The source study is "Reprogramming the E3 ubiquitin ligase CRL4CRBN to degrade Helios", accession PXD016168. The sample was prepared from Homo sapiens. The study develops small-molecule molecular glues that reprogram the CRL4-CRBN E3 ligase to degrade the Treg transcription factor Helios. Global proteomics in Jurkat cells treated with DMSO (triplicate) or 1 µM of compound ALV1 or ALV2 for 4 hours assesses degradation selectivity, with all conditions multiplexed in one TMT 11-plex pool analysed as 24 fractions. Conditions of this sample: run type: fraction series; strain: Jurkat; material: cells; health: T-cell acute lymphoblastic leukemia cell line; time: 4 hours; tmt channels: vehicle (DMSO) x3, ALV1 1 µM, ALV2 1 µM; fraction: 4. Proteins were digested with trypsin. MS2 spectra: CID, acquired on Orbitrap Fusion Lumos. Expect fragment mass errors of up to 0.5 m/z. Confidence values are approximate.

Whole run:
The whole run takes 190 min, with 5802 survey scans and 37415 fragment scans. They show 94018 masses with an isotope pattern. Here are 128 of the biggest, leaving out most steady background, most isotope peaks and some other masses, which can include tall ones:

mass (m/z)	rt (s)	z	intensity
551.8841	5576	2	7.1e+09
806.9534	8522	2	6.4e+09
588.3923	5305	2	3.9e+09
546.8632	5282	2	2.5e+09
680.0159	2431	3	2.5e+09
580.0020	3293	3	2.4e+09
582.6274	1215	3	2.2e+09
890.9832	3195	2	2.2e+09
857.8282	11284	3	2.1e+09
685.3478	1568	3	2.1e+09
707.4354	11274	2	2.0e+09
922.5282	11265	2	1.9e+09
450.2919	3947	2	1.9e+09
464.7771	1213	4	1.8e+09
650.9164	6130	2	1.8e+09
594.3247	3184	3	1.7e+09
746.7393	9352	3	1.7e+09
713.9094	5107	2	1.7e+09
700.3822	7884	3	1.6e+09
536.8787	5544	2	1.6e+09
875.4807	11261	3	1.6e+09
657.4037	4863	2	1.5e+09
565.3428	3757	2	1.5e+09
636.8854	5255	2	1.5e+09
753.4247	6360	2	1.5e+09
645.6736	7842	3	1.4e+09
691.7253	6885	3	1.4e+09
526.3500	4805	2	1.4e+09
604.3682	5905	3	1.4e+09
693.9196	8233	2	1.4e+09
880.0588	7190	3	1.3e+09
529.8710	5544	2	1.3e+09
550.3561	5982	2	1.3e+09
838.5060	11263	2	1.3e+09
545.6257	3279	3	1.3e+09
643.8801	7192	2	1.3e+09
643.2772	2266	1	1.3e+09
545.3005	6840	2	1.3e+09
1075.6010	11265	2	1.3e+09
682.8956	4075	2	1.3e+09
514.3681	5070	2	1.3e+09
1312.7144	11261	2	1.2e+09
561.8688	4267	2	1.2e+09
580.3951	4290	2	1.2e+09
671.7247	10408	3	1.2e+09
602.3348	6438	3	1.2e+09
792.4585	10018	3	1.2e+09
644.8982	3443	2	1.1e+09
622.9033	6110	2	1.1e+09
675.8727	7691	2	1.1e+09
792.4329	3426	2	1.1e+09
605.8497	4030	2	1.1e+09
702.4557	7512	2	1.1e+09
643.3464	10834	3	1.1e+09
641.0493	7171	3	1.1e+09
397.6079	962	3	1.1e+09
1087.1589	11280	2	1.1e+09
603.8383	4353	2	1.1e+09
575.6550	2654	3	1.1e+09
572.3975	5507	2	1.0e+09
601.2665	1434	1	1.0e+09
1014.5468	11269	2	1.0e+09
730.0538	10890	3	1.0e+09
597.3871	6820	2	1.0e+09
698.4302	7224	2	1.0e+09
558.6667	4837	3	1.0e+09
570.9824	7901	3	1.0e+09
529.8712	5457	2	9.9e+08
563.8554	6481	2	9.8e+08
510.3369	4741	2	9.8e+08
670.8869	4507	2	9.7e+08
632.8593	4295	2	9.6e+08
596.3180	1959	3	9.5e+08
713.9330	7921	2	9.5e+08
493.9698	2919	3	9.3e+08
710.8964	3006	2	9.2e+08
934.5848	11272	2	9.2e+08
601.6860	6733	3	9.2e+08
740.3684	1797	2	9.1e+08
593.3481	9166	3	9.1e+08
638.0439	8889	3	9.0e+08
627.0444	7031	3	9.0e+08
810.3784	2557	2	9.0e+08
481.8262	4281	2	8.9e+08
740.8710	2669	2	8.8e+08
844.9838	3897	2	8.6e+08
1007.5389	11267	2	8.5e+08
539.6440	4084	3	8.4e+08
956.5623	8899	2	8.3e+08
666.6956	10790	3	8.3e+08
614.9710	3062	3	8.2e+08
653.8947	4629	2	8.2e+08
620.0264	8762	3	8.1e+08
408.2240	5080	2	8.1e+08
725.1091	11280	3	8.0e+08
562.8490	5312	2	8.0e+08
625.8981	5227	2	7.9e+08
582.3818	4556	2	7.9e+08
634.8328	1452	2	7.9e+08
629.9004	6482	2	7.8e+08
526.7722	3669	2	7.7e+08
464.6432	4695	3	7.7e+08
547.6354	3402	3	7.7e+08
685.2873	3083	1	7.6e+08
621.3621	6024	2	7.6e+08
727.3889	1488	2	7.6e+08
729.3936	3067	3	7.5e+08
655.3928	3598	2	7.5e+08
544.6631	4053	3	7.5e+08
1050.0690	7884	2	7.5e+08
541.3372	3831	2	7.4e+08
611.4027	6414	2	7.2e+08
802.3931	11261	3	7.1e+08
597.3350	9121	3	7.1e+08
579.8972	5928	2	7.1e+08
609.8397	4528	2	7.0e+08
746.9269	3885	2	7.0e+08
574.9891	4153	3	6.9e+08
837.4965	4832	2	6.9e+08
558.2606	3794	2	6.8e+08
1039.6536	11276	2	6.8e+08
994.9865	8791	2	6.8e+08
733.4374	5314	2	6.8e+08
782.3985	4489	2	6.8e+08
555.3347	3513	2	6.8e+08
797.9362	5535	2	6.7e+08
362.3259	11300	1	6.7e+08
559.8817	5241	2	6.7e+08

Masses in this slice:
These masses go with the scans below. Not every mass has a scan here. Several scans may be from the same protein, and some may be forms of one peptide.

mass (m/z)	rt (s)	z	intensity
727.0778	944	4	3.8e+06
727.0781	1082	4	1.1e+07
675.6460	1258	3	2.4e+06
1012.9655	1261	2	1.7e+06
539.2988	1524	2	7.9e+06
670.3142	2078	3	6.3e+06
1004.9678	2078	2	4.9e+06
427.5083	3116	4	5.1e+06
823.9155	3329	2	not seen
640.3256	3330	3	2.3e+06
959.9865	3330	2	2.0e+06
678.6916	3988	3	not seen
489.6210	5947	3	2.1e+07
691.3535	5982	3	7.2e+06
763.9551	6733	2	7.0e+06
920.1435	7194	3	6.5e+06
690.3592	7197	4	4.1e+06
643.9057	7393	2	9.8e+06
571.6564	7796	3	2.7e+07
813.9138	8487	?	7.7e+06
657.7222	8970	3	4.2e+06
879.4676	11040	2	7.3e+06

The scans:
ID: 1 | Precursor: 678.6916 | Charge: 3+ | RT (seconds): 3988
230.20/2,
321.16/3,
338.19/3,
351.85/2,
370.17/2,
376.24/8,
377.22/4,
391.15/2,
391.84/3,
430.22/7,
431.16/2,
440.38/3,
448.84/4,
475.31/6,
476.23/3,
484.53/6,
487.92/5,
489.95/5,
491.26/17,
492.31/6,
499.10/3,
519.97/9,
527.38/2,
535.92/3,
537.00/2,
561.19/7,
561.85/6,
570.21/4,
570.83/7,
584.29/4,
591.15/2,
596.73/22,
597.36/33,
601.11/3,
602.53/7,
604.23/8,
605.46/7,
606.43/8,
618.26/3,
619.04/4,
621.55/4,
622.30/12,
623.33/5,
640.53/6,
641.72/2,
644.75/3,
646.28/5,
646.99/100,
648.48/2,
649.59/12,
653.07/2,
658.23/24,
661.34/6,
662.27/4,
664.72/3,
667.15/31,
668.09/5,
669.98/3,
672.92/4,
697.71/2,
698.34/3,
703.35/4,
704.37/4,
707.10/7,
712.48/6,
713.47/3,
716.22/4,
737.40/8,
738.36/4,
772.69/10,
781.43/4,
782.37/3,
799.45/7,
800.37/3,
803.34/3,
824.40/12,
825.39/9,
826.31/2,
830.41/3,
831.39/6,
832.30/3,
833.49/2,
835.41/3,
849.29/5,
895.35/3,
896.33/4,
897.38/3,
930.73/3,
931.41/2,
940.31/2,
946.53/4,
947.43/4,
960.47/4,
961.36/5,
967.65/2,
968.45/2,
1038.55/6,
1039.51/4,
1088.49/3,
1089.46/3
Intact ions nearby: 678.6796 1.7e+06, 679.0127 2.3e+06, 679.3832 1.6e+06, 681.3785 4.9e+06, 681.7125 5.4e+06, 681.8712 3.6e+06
Rank 1: [+229.1629]-PLSSPNAAATASDMDK[+229.1629] (confidence 0.99)
Marked peaks:
y1: 376.24
y2: 491.26
y2 isotope: 492.31
b9++: 519.97
b3: 527.38
y3: 622.30
y3 isotope: 623.33
b12++: 649.59
y4: 737.40
y4 isotope: 738.36
b14++: 772.69
y5: 824.40
y6: 895.35
b9: 1038.55
b9 isotope: 1039.51

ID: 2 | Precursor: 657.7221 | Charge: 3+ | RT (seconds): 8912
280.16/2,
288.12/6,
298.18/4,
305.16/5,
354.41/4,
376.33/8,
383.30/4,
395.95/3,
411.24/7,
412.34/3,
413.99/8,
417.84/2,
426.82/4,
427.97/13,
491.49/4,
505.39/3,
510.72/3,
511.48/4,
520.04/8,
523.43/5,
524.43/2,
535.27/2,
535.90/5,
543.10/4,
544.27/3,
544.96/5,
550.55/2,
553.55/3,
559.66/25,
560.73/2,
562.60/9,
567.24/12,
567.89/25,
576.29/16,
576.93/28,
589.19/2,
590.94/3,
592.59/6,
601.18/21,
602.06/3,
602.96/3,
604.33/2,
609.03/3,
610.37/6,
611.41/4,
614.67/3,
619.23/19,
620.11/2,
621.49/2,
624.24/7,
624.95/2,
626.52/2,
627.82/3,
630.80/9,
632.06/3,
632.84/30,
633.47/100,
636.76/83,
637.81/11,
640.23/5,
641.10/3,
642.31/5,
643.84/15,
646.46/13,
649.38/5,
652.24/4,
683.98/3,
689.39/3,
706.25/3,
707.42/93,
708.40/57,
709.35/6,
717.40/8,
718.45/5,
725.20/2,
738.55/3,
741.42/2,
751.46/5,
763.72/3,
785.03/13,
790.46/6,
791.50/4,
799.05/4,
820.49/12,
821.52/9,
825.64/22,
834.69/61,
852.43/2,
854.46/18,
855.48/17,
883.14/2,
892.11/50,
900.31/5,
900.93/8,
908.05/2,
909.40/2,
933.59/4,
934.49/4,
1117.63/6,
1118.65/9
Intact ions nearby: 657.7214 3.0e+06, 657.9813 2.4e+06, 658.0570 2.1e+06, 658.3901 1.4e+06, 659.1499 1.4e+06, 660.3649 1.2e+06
Rank 1: [+229.1629]-M[+15.9949]LNIHPSLLPSFK[+229.1629] (confidence 0.99)
Marked peaks:
y1: 376.33
b5++: 427.97
b7++: 520.04
y2: 523.43
y2 isotope: 524.43
y8++: 559.66
b8-H2O++: 567.24
b8++ or a3: 576.29
b3: 604.33
y3: 610.37
b9++: 632.84
y4: 707.42
b4: 717.40
y5: 820.49
b5: 854.46
y8: 1117.63

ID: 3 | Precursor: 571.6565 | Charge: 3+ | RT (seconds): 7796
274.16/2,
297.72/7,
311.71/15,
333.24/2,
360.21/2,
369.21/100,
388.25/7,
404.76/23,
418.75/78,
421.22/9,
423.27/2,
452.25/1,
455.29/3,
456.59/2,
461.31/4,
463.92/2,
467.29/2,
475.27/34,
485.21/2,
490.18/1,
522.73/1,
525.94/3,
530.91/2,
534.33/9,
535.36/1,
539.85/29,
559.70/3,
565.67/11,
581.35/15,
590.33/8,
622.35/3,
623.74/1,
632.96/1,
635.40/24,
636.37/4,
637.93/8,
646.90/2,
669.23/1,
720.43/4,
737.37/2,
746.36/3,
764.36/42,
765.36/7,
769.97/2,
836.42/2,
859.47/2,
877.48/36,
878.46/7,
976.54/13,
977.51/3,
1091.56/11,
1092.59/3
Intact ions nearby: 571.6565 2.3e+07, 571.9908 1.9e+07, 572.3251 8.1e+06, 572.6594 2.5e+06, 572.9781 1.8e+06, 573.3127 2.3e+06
Rank 1: [+229.1629]-ASPHDVLETIFVR (confidence 0.99)
Marked peaks:
y2: 274.16
b4++: 311.71
a2: 360.21
b5++: 369.21
b2: 388.25
b6++: 418.75
y3: 421.22
b7++: 475.27
b3: 485.21
y4: 534.33
y4 isotope: 535.36
b8++: 539.85
parent-H2O+++: 565.67
b9-H2O++: 581.35
b9++: 590.33
b4: 622.35
y5: 635.40
y5 isotope: 636.37
b10-H2O++: 637.93
b11++: 720.43
b5: 737.37
y6-H2O: 746.36
y6: 764.36
y6 isotope: 765.36
b12++: 769.97
b6: 836.42
y7-H2O: 859.47
y7: 877.48
y7 isotope: 878.46
y8: 976.54
y8 isotope: 977.51
y9: 1091.56
y9 isotope: 1092.59

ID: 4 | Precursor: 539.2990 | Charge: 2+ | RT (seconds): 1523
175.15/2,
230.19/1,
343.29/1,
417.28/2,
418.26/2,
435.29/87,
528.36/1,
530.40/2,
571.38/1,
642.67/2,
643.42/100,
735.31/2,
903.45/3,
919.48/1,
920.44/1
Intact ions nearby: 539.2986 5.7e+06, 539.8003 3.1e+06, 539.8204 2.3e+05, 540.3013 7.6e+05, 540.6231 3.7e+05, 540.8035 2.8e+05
Rank 1: [+229.1629]-LGQDPYR (confidence 0.98)
Marked peaks:
y1: 175.15
b1: 343.29
y3-H2O: 417.28
y3: 435.29
b3: 528.36
b4: 643.42
b6: 903.45

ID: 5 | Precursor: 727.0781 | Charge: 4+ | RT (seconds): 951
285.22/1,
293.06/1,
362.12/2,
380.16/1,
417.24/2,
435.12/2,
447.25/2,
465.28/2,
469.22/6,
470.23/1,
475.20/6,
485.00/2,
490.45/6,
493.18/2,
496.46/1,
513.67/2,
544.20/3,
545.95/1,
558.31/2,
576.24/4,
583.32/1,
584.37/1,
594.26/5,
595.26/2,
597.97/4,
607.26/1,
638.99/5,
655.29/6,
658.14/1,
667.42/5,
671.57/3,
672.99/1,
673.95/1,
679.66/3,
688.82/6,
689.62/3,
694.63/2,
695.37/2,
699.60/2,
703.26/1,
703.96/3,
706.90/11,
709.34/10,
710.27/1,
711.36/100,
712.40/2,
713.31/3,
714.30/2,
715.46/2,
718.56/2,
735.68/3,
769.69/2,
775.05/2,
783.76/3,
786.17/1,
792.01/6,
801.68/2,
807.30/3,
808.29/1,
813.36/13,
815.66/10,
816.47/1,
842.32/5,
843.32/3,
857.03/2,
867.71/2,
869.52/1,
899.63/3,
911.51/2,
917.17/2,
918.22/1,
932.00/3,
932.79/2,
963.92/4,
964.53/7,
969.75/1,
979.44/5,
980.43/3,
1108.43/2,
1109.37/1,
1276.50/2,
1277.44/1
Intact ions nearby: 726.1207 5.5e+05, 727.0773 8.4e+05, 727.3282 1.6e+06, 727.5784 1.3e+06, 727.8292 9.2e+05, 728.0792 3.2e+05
Rank 1: [+229.1629]-AAASGQPRPEM[+15.9949]QC[+57.0215]PAEHEEDMYR (confidence 0.99)
Marked peaks:
y3: 469.22
y3 isotope: 470.23
b11++: 671.57
y5: 713.31
y5 isotope: 714.30
b20+++: 813.36
b13++: 815.66
y6: 842.32
y6 isotope: 843.32
b15++: 899.63
b16++: 963.92
y7: 979.44
y7 isotope: 980.43
y10: 1276.50
y10 isotope: 1277.44

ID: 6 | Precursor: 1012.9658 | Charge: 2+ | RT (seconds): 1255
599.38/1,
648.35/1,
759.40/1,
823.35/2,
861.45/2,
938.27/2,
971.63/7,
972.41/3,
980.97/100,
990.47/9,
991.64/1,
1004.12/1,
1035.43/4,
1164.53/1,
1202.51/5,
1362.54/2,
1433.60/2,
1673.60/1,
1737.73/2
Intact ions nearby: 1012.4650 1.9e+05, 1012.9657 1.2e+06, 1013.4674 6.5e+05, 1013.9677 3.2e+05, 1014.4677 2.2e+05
Rank 1: [+229.1629]-SQM[+15.9949]AC[+57.0215]PDENVSSGELR (confidence 0.90)
Marked peaks:
y6: 648.35
b5: 823.35
y8: 861.45
y9: 990.47
y9 isotope: 991.64
b7: 1035.43
b8: 1164.53
y11: 1202.51
y12: 1362.54
y13: 1433.60
b14: 1737.73

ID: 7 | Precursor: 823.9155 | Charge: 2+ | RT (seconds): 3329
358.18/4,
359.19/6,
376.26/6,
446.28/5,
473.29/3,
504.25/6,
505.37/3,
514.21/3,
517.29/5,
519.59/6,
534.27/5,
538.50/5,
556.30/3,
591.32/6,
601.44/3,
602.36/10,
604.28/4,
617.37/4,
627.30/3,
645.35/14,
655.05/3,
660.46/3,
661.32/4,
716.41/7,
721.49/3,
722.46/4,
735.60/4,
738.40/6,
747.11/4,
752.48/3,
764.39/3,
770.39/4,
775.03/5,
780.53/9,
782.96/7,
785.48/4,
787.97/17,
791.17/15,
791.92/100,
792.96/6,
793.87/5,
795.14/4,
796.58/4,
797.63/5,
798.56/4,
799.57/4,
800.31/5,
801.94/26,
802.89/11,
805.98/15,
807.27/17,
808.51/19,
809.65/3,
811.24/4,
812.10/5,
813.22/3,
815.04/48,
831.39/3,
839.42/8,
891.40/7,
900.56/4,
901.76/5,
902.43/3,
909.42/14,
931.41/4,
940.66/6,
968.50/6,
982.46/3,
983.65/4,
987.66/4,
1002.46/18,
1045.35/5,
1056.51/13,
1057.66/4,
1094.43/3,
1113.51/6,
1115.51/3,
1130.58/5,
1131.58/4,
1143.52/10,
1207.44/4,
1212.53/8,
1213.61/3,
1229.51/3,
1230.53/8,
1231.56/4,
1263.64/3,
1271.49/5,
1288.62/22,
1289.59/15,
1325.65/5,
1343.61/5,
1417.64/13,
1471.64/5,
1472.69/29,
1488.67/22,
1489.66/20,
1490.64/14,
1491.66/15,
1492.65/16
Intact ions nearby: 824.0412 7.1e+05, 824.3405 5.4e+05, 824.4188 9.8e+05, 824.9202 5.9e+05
Rank 1: [+229.1629]-Q[+0.9840]GTQYTFSSIER (confidence 0.99)
Marked peaks:
b1: 359.19
y4: 504.25
b3: 517.29
y5: 591.32
a4: 617.37
b4-H2O: 627.30
b4: 645.35
y6: 738.40
a5: 780.53
b5: 808.51
b5 isotope: 809.65
parent-H2O++: 815.04
y7: 839.42
b6-H2O: 891.40
b6: 909.42
y8: 1002.46
b7: 1056.51
b7 isotope: 1057.66
y9-NH3: 1113.51
a8: 1115.51
y9: 1130.58
y9 isotope: 1131.58
b8: 1143.52
b9-H2O: 1212.53
b9: 1230.53
y11: 1288.62
y11 isotope: 1289.59
b10-H2O: 1325.65
b10: 1343.61
b11: 1472.69

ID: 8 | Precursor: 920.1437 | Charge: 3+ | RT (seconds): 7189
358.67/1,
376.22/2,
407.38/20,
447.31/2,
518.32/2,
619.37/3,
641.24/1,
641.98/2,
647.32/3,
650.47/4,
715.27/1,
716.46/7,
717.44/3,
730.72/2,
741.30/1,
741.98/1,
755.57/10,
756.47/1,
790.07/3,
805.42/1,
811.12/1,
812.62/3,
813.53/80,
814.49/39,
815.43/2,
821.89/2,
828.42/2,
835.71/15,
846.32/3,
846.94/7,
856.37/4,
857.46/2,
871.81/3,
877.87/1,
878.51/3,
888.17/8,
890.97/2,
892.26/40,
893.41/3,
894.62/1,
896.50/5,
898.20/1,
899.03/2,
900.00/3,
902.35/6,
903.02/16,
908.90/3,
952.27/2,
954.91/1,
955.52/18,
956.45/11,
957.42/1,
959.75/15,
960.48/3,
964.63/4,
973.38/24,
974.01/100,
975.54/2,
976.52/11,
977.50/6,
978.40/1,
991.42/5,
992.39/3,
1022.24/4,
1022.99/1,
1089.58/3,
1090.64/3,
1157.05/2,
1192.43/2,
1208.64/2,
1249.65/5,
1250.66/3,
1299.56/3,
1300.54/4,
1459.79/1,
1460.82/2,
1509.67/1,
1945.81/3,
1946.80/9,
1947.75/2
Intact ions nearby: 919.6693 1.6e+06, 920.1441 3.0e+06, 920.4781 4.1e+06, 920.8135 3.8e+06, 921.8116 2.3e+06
Rank 1: [+229.1629]-IC[+57.0215]SHEVPSC[+57.0215]PIC[+57.0215]LYPPTAAK[+229.1629] (confidence 0.99)
Marked peaks:
y6++: 407.38
y2: 447.31
y4: 619.37
b9++: 650.47
y5: 716.46
y5 isotope: 717.44
b11++: 755.57
y6: 813.53
y6 isotope: 814.49
b12++: 835.71
b5: 856.37
b5 isotope: 857.46
b13++: 892.26
y14++: 902.35
b6: 955.52
b6 isotope: 956.45
b14-H2O++: 964.63
b14++: 973.38
y7: 976.52
y7 isotope: 977.50
b15++: 1022.24
y8: 1089.58
y9: 1249.65
y9 isotope: 1250.66
b9: 1299.56
y11: 1459.79
b14: 1945.81

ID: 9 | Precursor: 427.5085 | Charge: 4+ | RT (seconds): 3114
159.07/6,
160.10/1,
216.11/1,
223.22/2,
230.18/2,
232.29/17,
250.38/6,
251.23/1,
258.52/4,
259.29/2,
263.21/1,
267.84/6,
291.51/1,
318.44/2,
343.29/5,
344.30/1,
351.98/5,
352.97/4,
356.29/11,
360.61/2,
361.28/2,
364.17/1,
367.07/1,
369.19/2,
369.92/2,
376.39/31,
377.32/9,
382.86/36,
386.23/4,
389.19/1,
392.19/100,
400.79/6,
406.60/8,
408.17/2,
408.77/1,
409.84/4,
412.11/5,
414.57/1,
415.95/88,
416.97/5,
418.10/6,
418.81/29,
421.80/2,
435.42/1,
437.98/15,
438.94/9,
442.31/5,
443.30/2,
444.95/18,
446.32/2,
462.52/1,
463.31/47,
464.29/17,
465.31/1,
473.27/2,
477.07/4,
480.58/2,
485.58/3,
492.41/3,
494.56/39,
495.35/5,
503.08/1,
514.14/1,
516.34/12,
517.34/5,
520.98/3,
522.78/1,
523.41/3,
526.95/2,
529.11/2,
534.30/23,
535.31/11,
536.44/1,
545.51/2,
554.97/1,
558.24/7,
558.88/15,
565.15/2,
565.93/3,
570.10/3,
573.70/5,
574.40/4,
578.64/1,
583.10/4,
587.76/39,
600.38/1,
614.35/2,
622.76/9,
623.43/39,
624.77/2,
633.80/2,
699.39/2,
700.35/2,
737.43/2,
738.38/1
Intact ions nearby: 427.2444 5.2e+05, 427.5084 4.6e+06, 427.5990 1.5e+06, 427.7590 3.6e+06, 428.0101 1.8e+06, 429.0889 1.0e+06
Rank 1: [+229.1629]-LVTGHHLWASK[+229.1629] (confidence 0.99)
Marked peaks:
W immonium: 159.07
y2++: 232.29
b1: 343.29
y1: 376.39
y1 isotope: 377.32
b8+++: 392.19
b9+++: 415.95
b6++: 437.98
b2: 442.31
b10+++: 444.95
y2: 463.31
y2 isotope: 464.29
b7++: 494.56
y3-H2O: 516.34
y3: 534.30
y3 isotope: 535.31
b8++: 587.76
b9++: 622.76

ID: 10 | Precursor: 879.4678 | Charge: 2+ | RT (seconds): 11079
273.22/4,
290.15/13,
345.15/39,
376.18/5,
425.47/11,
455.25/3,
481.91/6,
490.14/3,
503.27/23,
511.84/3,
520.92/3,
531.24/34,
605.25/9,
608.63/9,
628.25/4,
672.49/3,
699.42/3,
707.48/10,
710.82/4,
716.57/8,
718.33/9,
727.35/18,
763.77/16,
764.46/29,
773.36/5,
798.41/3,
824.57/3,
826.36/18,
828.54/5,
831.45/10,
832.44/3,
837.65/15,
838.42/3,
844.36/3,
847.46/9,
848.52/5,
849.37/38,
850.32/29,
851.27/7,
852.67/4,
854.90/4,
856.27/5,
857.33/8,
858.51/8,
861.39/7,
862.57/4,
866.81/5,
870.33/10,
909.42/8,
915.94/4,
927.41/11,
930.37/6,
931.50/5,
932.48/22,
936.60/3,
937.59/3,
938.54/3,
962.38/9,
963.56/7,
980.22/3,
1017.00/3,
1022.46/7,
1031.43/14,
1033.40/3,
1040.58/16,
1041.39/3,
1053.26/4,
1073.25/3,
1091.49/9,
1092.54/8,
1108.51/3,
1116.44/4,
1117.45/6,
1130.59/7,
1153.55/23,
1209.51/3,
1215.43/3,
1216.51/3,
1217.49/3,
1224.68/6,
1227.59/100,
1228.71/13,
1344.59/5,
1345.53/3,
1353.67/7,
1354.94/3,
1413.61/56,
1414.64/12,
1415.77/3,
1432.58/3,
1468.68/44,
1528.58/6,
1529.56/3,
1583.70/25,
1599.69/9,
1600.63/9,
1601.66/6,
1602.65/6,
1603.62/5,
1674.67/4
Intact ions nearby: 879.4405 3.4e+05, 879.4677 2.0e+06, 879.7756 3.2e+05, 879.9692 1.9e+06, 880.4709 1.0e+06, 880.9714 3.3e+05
Rank 1: [+229.1629]-DWPVVTLIAEDDR (confidence 0.99)
Marked peaks:
y2: 290.15
b1: 345.15
a2: 503.27
b2: 531.24
y5: 605.25
b3: 628.25
a4: 699.42
y12++: 707.48
y6: 718.33
b4: 727.35
a5: 798.41
b5: 826.36
y7: 831.45
y7 isotope: 832.44
parent-H2O++: 870.33
b6-H2O: 909.42
b6: 927.41
y8: 932.48
b7-H2O: 1022.46
y9: 1031.43
b7: 1040.58
b7 isotope: 1041.39
y10: 1130.59
b8: 1153.55
y11-H2O: 1209.51
b9: 1224.68
y11: 1227.59
y11 isotope: 1228.71
b10: 1353.67
y12: 1413.61
y12 isotope: 1414.64
b11: 1468.68
b12: 1583.70

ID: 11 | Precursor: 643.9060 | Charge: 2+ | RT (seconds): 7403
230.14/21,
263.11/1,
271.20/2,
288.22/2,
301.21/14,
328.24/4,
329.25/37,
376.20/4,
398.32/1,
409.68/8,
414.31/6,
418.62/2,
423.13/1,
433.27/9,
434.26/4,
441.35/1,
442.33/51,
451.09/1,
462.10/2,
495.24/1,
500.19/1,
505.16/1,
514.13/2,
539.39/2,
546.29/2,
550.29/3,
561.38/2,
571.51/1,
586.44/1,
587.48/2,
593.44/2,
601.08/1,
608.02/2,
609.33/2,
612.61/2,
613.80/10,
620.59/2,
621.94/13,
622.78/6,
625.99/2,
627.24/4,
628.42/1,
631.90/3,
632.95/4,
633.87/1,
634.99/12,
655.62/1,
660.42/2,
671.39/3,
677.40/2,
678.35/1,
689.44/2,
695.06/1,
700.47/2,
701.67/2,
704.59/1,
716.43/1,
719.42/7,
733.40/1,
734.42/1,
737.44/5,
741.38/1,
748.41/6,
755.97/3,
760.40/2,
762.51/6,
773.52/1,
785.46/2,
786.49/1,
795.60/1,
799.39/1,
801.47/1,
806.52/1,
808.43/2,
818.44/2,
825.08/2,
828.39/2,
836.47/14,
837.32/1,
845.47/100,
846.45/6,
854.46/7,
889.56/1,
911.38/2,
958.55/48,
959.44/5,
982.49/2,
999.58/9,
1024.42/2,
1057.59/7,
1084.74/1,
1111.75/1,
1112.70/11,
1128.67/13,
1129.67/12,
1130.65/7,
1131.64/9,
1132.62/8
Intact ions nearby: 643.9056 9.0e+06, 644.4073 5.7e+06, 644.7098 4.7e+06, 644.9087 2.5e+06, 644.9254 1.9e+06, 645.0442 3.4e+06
Rank 1: [+229.1629]-VLPPTVYLR (confidence 0.99)
Marked peaks:
y2-NH3: 271.20
a1: 301.21
b1: 329.25
a2: 414.31
y3-H2O: 433.27
b2: 442.33
y4: 550.29
parent-H2O++: 634.99
b5-H2O: 719.42
b5: 737.44
y6: 748.41
b6: 836.47
b6 isotope: 837.32
y7: 845.47
y7 isotope: 846.45
y8: 958.55
y8 isotope: 959.44
b7: 999.58
b8: 1112.70

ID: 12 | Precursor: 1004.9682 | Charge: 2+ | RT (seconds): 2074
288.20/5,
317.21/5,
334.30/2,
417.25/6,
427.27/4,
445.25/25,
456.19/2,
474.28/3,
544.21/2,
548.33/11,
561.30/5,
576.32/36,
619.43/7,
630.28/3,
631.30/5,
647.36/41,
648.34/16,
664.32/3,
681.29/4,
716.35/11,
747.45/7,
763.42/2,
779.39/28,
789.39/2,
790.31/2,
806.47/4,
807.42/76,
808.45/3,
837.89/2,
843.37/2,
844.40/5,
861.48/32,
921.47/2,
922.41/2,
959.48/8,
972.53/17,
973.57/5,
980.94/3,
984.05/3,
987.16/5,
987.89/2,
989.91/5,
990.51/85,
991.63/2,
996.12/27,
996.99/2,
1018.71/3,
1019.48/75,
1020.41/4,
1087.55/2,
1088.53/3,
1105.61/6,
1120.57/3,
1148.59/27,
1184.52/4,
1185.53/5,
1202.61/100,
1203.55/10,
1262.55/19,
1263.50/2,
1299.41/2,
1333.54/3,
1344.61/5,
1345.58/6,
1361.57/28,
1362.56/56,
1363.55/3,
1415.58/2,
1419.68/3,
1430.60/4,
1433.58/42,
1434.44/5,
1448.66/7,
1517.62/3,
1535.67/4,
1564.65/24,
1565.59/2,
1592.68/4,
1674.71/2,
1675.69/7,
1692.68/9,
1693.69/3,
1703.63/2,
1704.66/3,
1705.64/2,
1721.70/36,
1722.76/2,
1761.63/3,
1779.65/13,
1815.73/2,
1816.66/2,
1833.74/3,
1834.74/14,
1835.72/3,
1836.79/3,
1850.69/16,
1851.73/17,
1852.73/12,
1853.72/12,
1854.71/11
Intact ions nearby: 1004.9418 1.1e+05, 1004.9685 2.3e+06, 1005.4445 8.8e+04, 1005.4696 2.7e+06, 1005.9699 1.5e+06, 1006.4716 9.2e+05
Compared with scan 6, the neutral mass is about 16.00 Da lighter. Recurring here: scan 6's y6, y8, y9, y11, y12 and y13. Moved by the same mass: that scan's b5 to 807.42, b7 to 1019.48, b8 to 1148.59, b14 to 1721.70.
Rank 1: [+229.1629]-SQMAC[+57.0215]PDENVSSGELR (confidence 0.99)
Marked peaks:
y2: 288.20
b1: 317.21
b2-H2O: 427.27
b2: 445.25
y4-H2O: 456.19
y4: 474.28
a3: 548.33
y5: 561.30
b3: 576.32
a4: 619.43
y6-NH3: 631.30
b4: 647.36
y6: 648.34
y7: 747.45
a5: 779.39
b5-H2O: 789.39
b5: 807.42
b5 isotope: 808.45
y8-NH3: 844.40
y8: 861.48
y9-H2O: 972.53
y9-H2O isotope: 973.57
y9: 990.51
y9 isotope: 991.63
parent-H2O++: 996.12
b7: 1019.48
b7 isotope: 1020.41
y10-H2O: 1087.55
y10-NH3: 1088.53
y10: 1105.61
a8: 1120.57
b8: 1148.59
y11-H2O: 1184.52
y11-NH3: 1185.53
y11: 1202.61
y11 isotope: 1203.55
b9: 1262.55
b9 isotope: 1263.50
y12-NH3: 1345.58
b10: 1361.57
y12: 1362.56
y12 isotope: 1363.55
b11-H2O: 1430.60
y13: 1433.58
y13 isotope: 1434.44
b11: 1448.66
b12-H2O: 1517.62
b12: 1535.67
y14: 1564.65
y14 isotope: 1565.59
b13: 1592.68
y15-H2O: 1674.71
y15-NH3: 1675.69
y15: 1692.68
y15 isotope: 1693.69
b14-H2O: 1703.63
b14-NH3: 1704.66
b14-NH3 isotope: 1705.64
b14: 1721.70
b14 isotope: 1722.76
b15: 1834.74
b15 isotope: 1835.72

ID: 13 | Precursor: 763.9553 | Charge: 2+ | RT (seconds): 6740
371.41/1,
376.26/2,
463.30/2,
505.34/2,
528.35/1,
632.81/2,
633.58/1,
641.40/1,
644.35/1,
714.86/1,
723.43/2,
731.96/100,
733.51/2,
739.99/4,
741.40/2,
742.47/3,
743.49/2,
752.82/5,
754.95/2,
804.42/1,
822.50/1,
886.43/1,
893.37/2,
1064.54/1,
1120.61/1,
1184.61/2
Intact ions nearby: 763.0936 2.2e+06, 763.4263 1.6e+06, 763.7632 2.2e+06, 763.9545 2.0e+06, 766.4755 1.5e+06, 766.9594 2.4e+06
Rank 1: [+229.1629]-IGQLYM[+15.9949]ISK[+229.1629] (confidence 0.90)
Marked peaks:
y1: 376.26
y2: 463.30
b4: 641.40
parent-H2O++: 754.95
b5: 804.42
b7: 1064.54

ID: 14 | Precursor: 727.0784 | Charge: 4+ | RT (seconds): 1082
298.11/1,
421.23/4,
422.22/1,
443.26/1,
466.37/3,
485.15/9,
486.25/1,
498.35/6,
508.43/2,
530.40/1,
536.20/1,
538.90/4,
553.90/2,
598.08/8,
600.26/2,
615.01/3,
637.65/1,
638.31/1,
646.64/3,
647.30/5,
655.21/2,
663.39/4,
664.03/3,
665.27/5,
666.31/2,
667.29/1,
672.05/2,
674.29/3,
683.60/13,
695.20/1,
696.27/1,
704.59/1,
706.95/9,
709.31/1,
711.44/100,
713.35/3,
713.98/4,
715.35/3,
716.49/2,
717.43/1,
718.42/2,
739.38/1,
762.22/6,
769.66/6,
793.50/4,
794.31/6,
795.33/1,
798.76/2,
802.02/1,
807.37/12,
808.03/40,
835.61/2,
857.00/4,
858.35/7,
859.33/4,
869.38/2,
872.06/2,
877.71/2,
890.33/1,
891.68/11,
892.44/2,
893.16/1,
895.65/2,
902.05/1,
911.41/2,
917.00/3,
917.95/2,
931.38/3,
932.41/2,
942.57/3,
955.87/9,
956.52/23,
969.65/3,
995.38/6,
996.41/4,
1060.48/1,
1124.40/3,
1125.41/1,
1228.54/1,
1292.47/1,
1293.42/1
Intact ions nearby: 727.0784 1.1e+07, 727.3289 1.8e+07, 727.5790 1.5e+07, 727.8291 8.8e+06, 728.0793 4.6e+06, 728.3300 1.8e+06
Rank 1: [+229.1629]-AAASGQPRPEMQC[+57.0215]PAEHEEDM[+15.9949]YR (confidence 0.99)
Marked peaks:
y3: 485.15
y3 isotope: 486.25
y7++: 498.35
b11++: 663.39
b17+++: 683.60
b6: 715.35
b13++: 807.37
y6: 858.35
y6 isotope: 859.33
b15++: 891.68
b16++: 955.87
y15++: 969.65
y7: 995.38
y7 isotope: 996.41
y8: 1124.40
y8 isotope: 1125.41

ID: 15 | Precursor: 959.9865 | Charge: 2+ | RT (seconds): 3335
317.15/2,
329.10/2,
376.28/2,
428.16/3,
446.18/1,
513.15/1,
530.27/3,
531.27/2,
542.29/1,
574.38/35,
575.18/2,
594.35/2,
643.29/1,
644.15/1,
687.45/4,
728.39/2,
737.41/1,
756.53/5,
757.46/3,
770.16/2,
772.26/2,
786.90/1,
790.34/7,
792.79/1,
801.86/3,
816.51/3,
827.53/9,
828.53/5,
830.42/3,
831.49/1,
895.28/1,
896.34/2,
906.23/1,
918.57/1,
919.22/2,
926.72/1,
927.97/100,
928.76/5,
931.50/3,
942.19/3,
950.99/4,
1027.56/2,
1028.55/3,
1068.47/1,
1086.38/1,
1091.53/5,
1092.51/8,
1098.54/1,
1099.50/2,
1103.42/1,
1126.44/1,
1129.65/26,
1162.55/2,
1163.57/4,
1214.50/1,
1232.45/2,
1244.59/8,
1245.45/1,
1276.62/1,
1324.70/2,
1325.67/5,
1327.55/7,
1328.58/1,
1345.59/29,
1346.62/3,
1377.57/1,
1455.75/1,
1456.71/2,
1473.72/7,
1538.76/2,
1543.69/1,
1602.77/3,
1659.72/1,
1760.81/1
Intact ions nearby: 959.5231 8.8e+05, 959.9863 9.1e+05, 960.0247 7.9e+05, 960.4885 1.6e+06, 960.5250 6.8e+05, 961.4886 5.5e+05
Rank 1: C[+57.0215]VSVQTDPTDEIPTK[+229.1629] (confidence 0.99)
Marked peaks:
y1: 376.28
b4-H2O: 428.16
y3: 574.38
y3 isotope: 575.18
y4: 687.45
b7: 790.34
y5: 816.51
y13++: 830.42
y6: 931.50
parent-H2O++: 950.99
b10: 1103.42
y8: 1129.65
y9: 1244.59
y9 isotope: 1245.45
b12-H2O: 1327.55
b12: 1345.59
b12 isotope: 1346.62
y11-NH3: 1456.71
y11: 1473.72
b14: 1543.69

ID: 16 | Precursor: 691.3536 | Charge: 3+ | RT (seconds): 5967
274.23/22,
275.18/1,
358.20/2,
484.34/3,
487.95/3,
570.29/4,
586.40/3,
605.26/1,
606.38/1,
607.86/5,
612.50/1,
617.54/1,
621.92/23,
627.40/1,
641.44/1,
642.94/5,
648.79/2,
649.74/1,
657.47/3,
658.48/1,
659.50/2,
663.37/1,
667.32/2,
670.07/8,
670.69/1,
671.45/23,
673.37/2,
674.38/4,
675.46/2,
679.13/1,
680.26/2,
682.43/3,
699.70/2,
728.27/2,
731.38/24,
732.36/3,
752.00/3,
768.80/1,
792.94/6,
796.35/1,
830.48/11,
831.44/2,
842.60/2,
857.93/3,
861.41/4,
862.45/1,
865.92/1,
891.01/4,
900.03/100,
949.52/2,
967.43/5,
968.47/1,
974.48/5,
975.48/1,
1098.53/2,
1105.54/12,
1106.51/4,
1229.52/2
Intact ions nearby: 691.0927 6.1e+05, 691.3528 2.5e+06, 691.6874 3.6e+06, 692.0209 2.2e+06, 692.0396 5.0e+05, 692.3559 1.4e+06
Rank 1: [+229.1629]-QPDGSFLMHVGGEVDVR (confidence 0.99)
Marked peaks:
y2: 274.23
y9++: 484.34
b3: 570.29
b9++: 621.92
b10++: 671.45
y6: 674.38
y7: 731.38
y7 isotope: 732.36
y14++: 752.00
b13++: 792.94
y8: 830.48
y8 isotope: 831.44
b14++: 842.60
y16++: 857.93
b6: 861.41
b6 isotope: 862.45
b15-H2O++: 891.01
b15++: 900.03
y9: 967.43
y9 isotope: 968.47
b7: 974.48
b7 isotope: 975.48
y10: 1098.53
b8: 1105.54
b8 isotope: 1106.51

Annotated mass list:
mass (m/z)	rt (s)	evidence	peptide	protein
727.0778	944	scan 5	[+229.1629]-AAASGQPRPEM[+15.9949]QC[+57.0215]PAEHEEDMYR	OTULIN
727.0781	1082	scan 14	[+229.1629]-AAASGQPRPEMQC[+57.0215]PAEHEEDM[+15.9949]YR	OTULIN
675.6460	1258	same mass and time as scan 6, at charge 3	[+229.1629]-SQM[+15.9949]AC[+57.0215]PDENVSSGELR	CDK5RAP2
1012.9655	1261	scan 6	[+229.1629]-SQM[+15.9949]AC[+57.0215]PDENVSSGELR	CDK5RAP2
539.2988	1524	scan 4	[+229.1629]-LGQDPYR	SON
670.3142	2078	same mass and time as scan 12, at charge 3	[+229.1629]-SQMAC[+57.0215]PDENVSSGELR	CDK5RAP2
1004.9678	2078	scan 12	[+229.1629]-SQMAC[+57.0215]PDENVSSGELR	CDK5RAP2
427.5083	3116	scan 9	[+229.1629]-LVTGHHLWASK[+229.1629]	CDK5RAP2
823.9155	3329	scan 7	[+229.1629]-Q[+0.9840]GTQYTFSSIER	SSRP1
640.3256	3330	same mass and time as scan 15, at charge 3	C[+57.0215]VSVQTDPTDEIPTK[+229.1629]	SON
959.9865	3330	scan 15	C[+57.0215]VSVQTDPTDEIPTK[+229.1629]	SON
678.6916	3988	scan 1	[+229.1629]-PLSSPNAAATASDMDK[+229.1629]	RNF10
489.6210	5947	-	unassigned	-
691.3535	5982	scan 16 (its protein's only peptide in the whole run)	[+229.1629]-QPDGSFLMHVGGEVDVR	FNTB (rests on one peptide)
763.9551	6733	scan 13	[+229.1629]-IGQLYM[+15.9949]ISK[+229.1629]	PITPNC1
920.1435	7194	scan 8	[+229.1629]-IC[+57.0215]SHEVPSC[+57.0215]PIC[+57.0215]LYPPTAAK[+229.1629]	RNF10
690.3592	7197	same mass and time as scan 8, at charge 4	[+229.1629]-IC[+57.0215]SHEVPSC[+57.0215]PIC[+57.0215]LYPPTAAK[+229.1629]	RNF10
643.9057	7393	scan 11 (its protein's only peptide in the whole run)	[+229.1629]-VLPPTVYLR	CARS2 (rests on one peptide)
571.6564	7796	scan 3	[+229.1629]-ASPHDVLETIFVR	ATG13
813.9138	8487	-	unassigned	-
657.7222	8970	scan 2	[+229.1629]-M[+15.9949]LNIHPSLLPSFK[+229.1629]	GART
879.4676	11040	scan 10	[+229.1629]-DWPVVTLIAEDDR	OTULIN

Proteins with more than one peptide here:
- Scans 1 and 8: 2 peptides of E3 ubiquitin-protein ligase RNF10 (RNF10, Q8N5U6). These scans cover residues 2-17 and 217-236 of its 811 residues.
- Scans 4 and 15: 2 peptides of Protein SON (SON, P18583). These scans cover residues 92-106 and 944-950 of its 2426 residues.
- Scans 5, 10 and 14: 2 peptides of Ubiquitin thioesterase otulin (OTULIN, Q96BN8). These scans cover residues 35-57 and 326-338 of its 352 residues.
- Scans 6, 9 and 12: 2 peptides of CDK5 regulatory subunit-associated protein 2 (CDK5RAP2, Q96SN8). These scans cover residues 245-260 and 1712-1722 of its 1893 residues.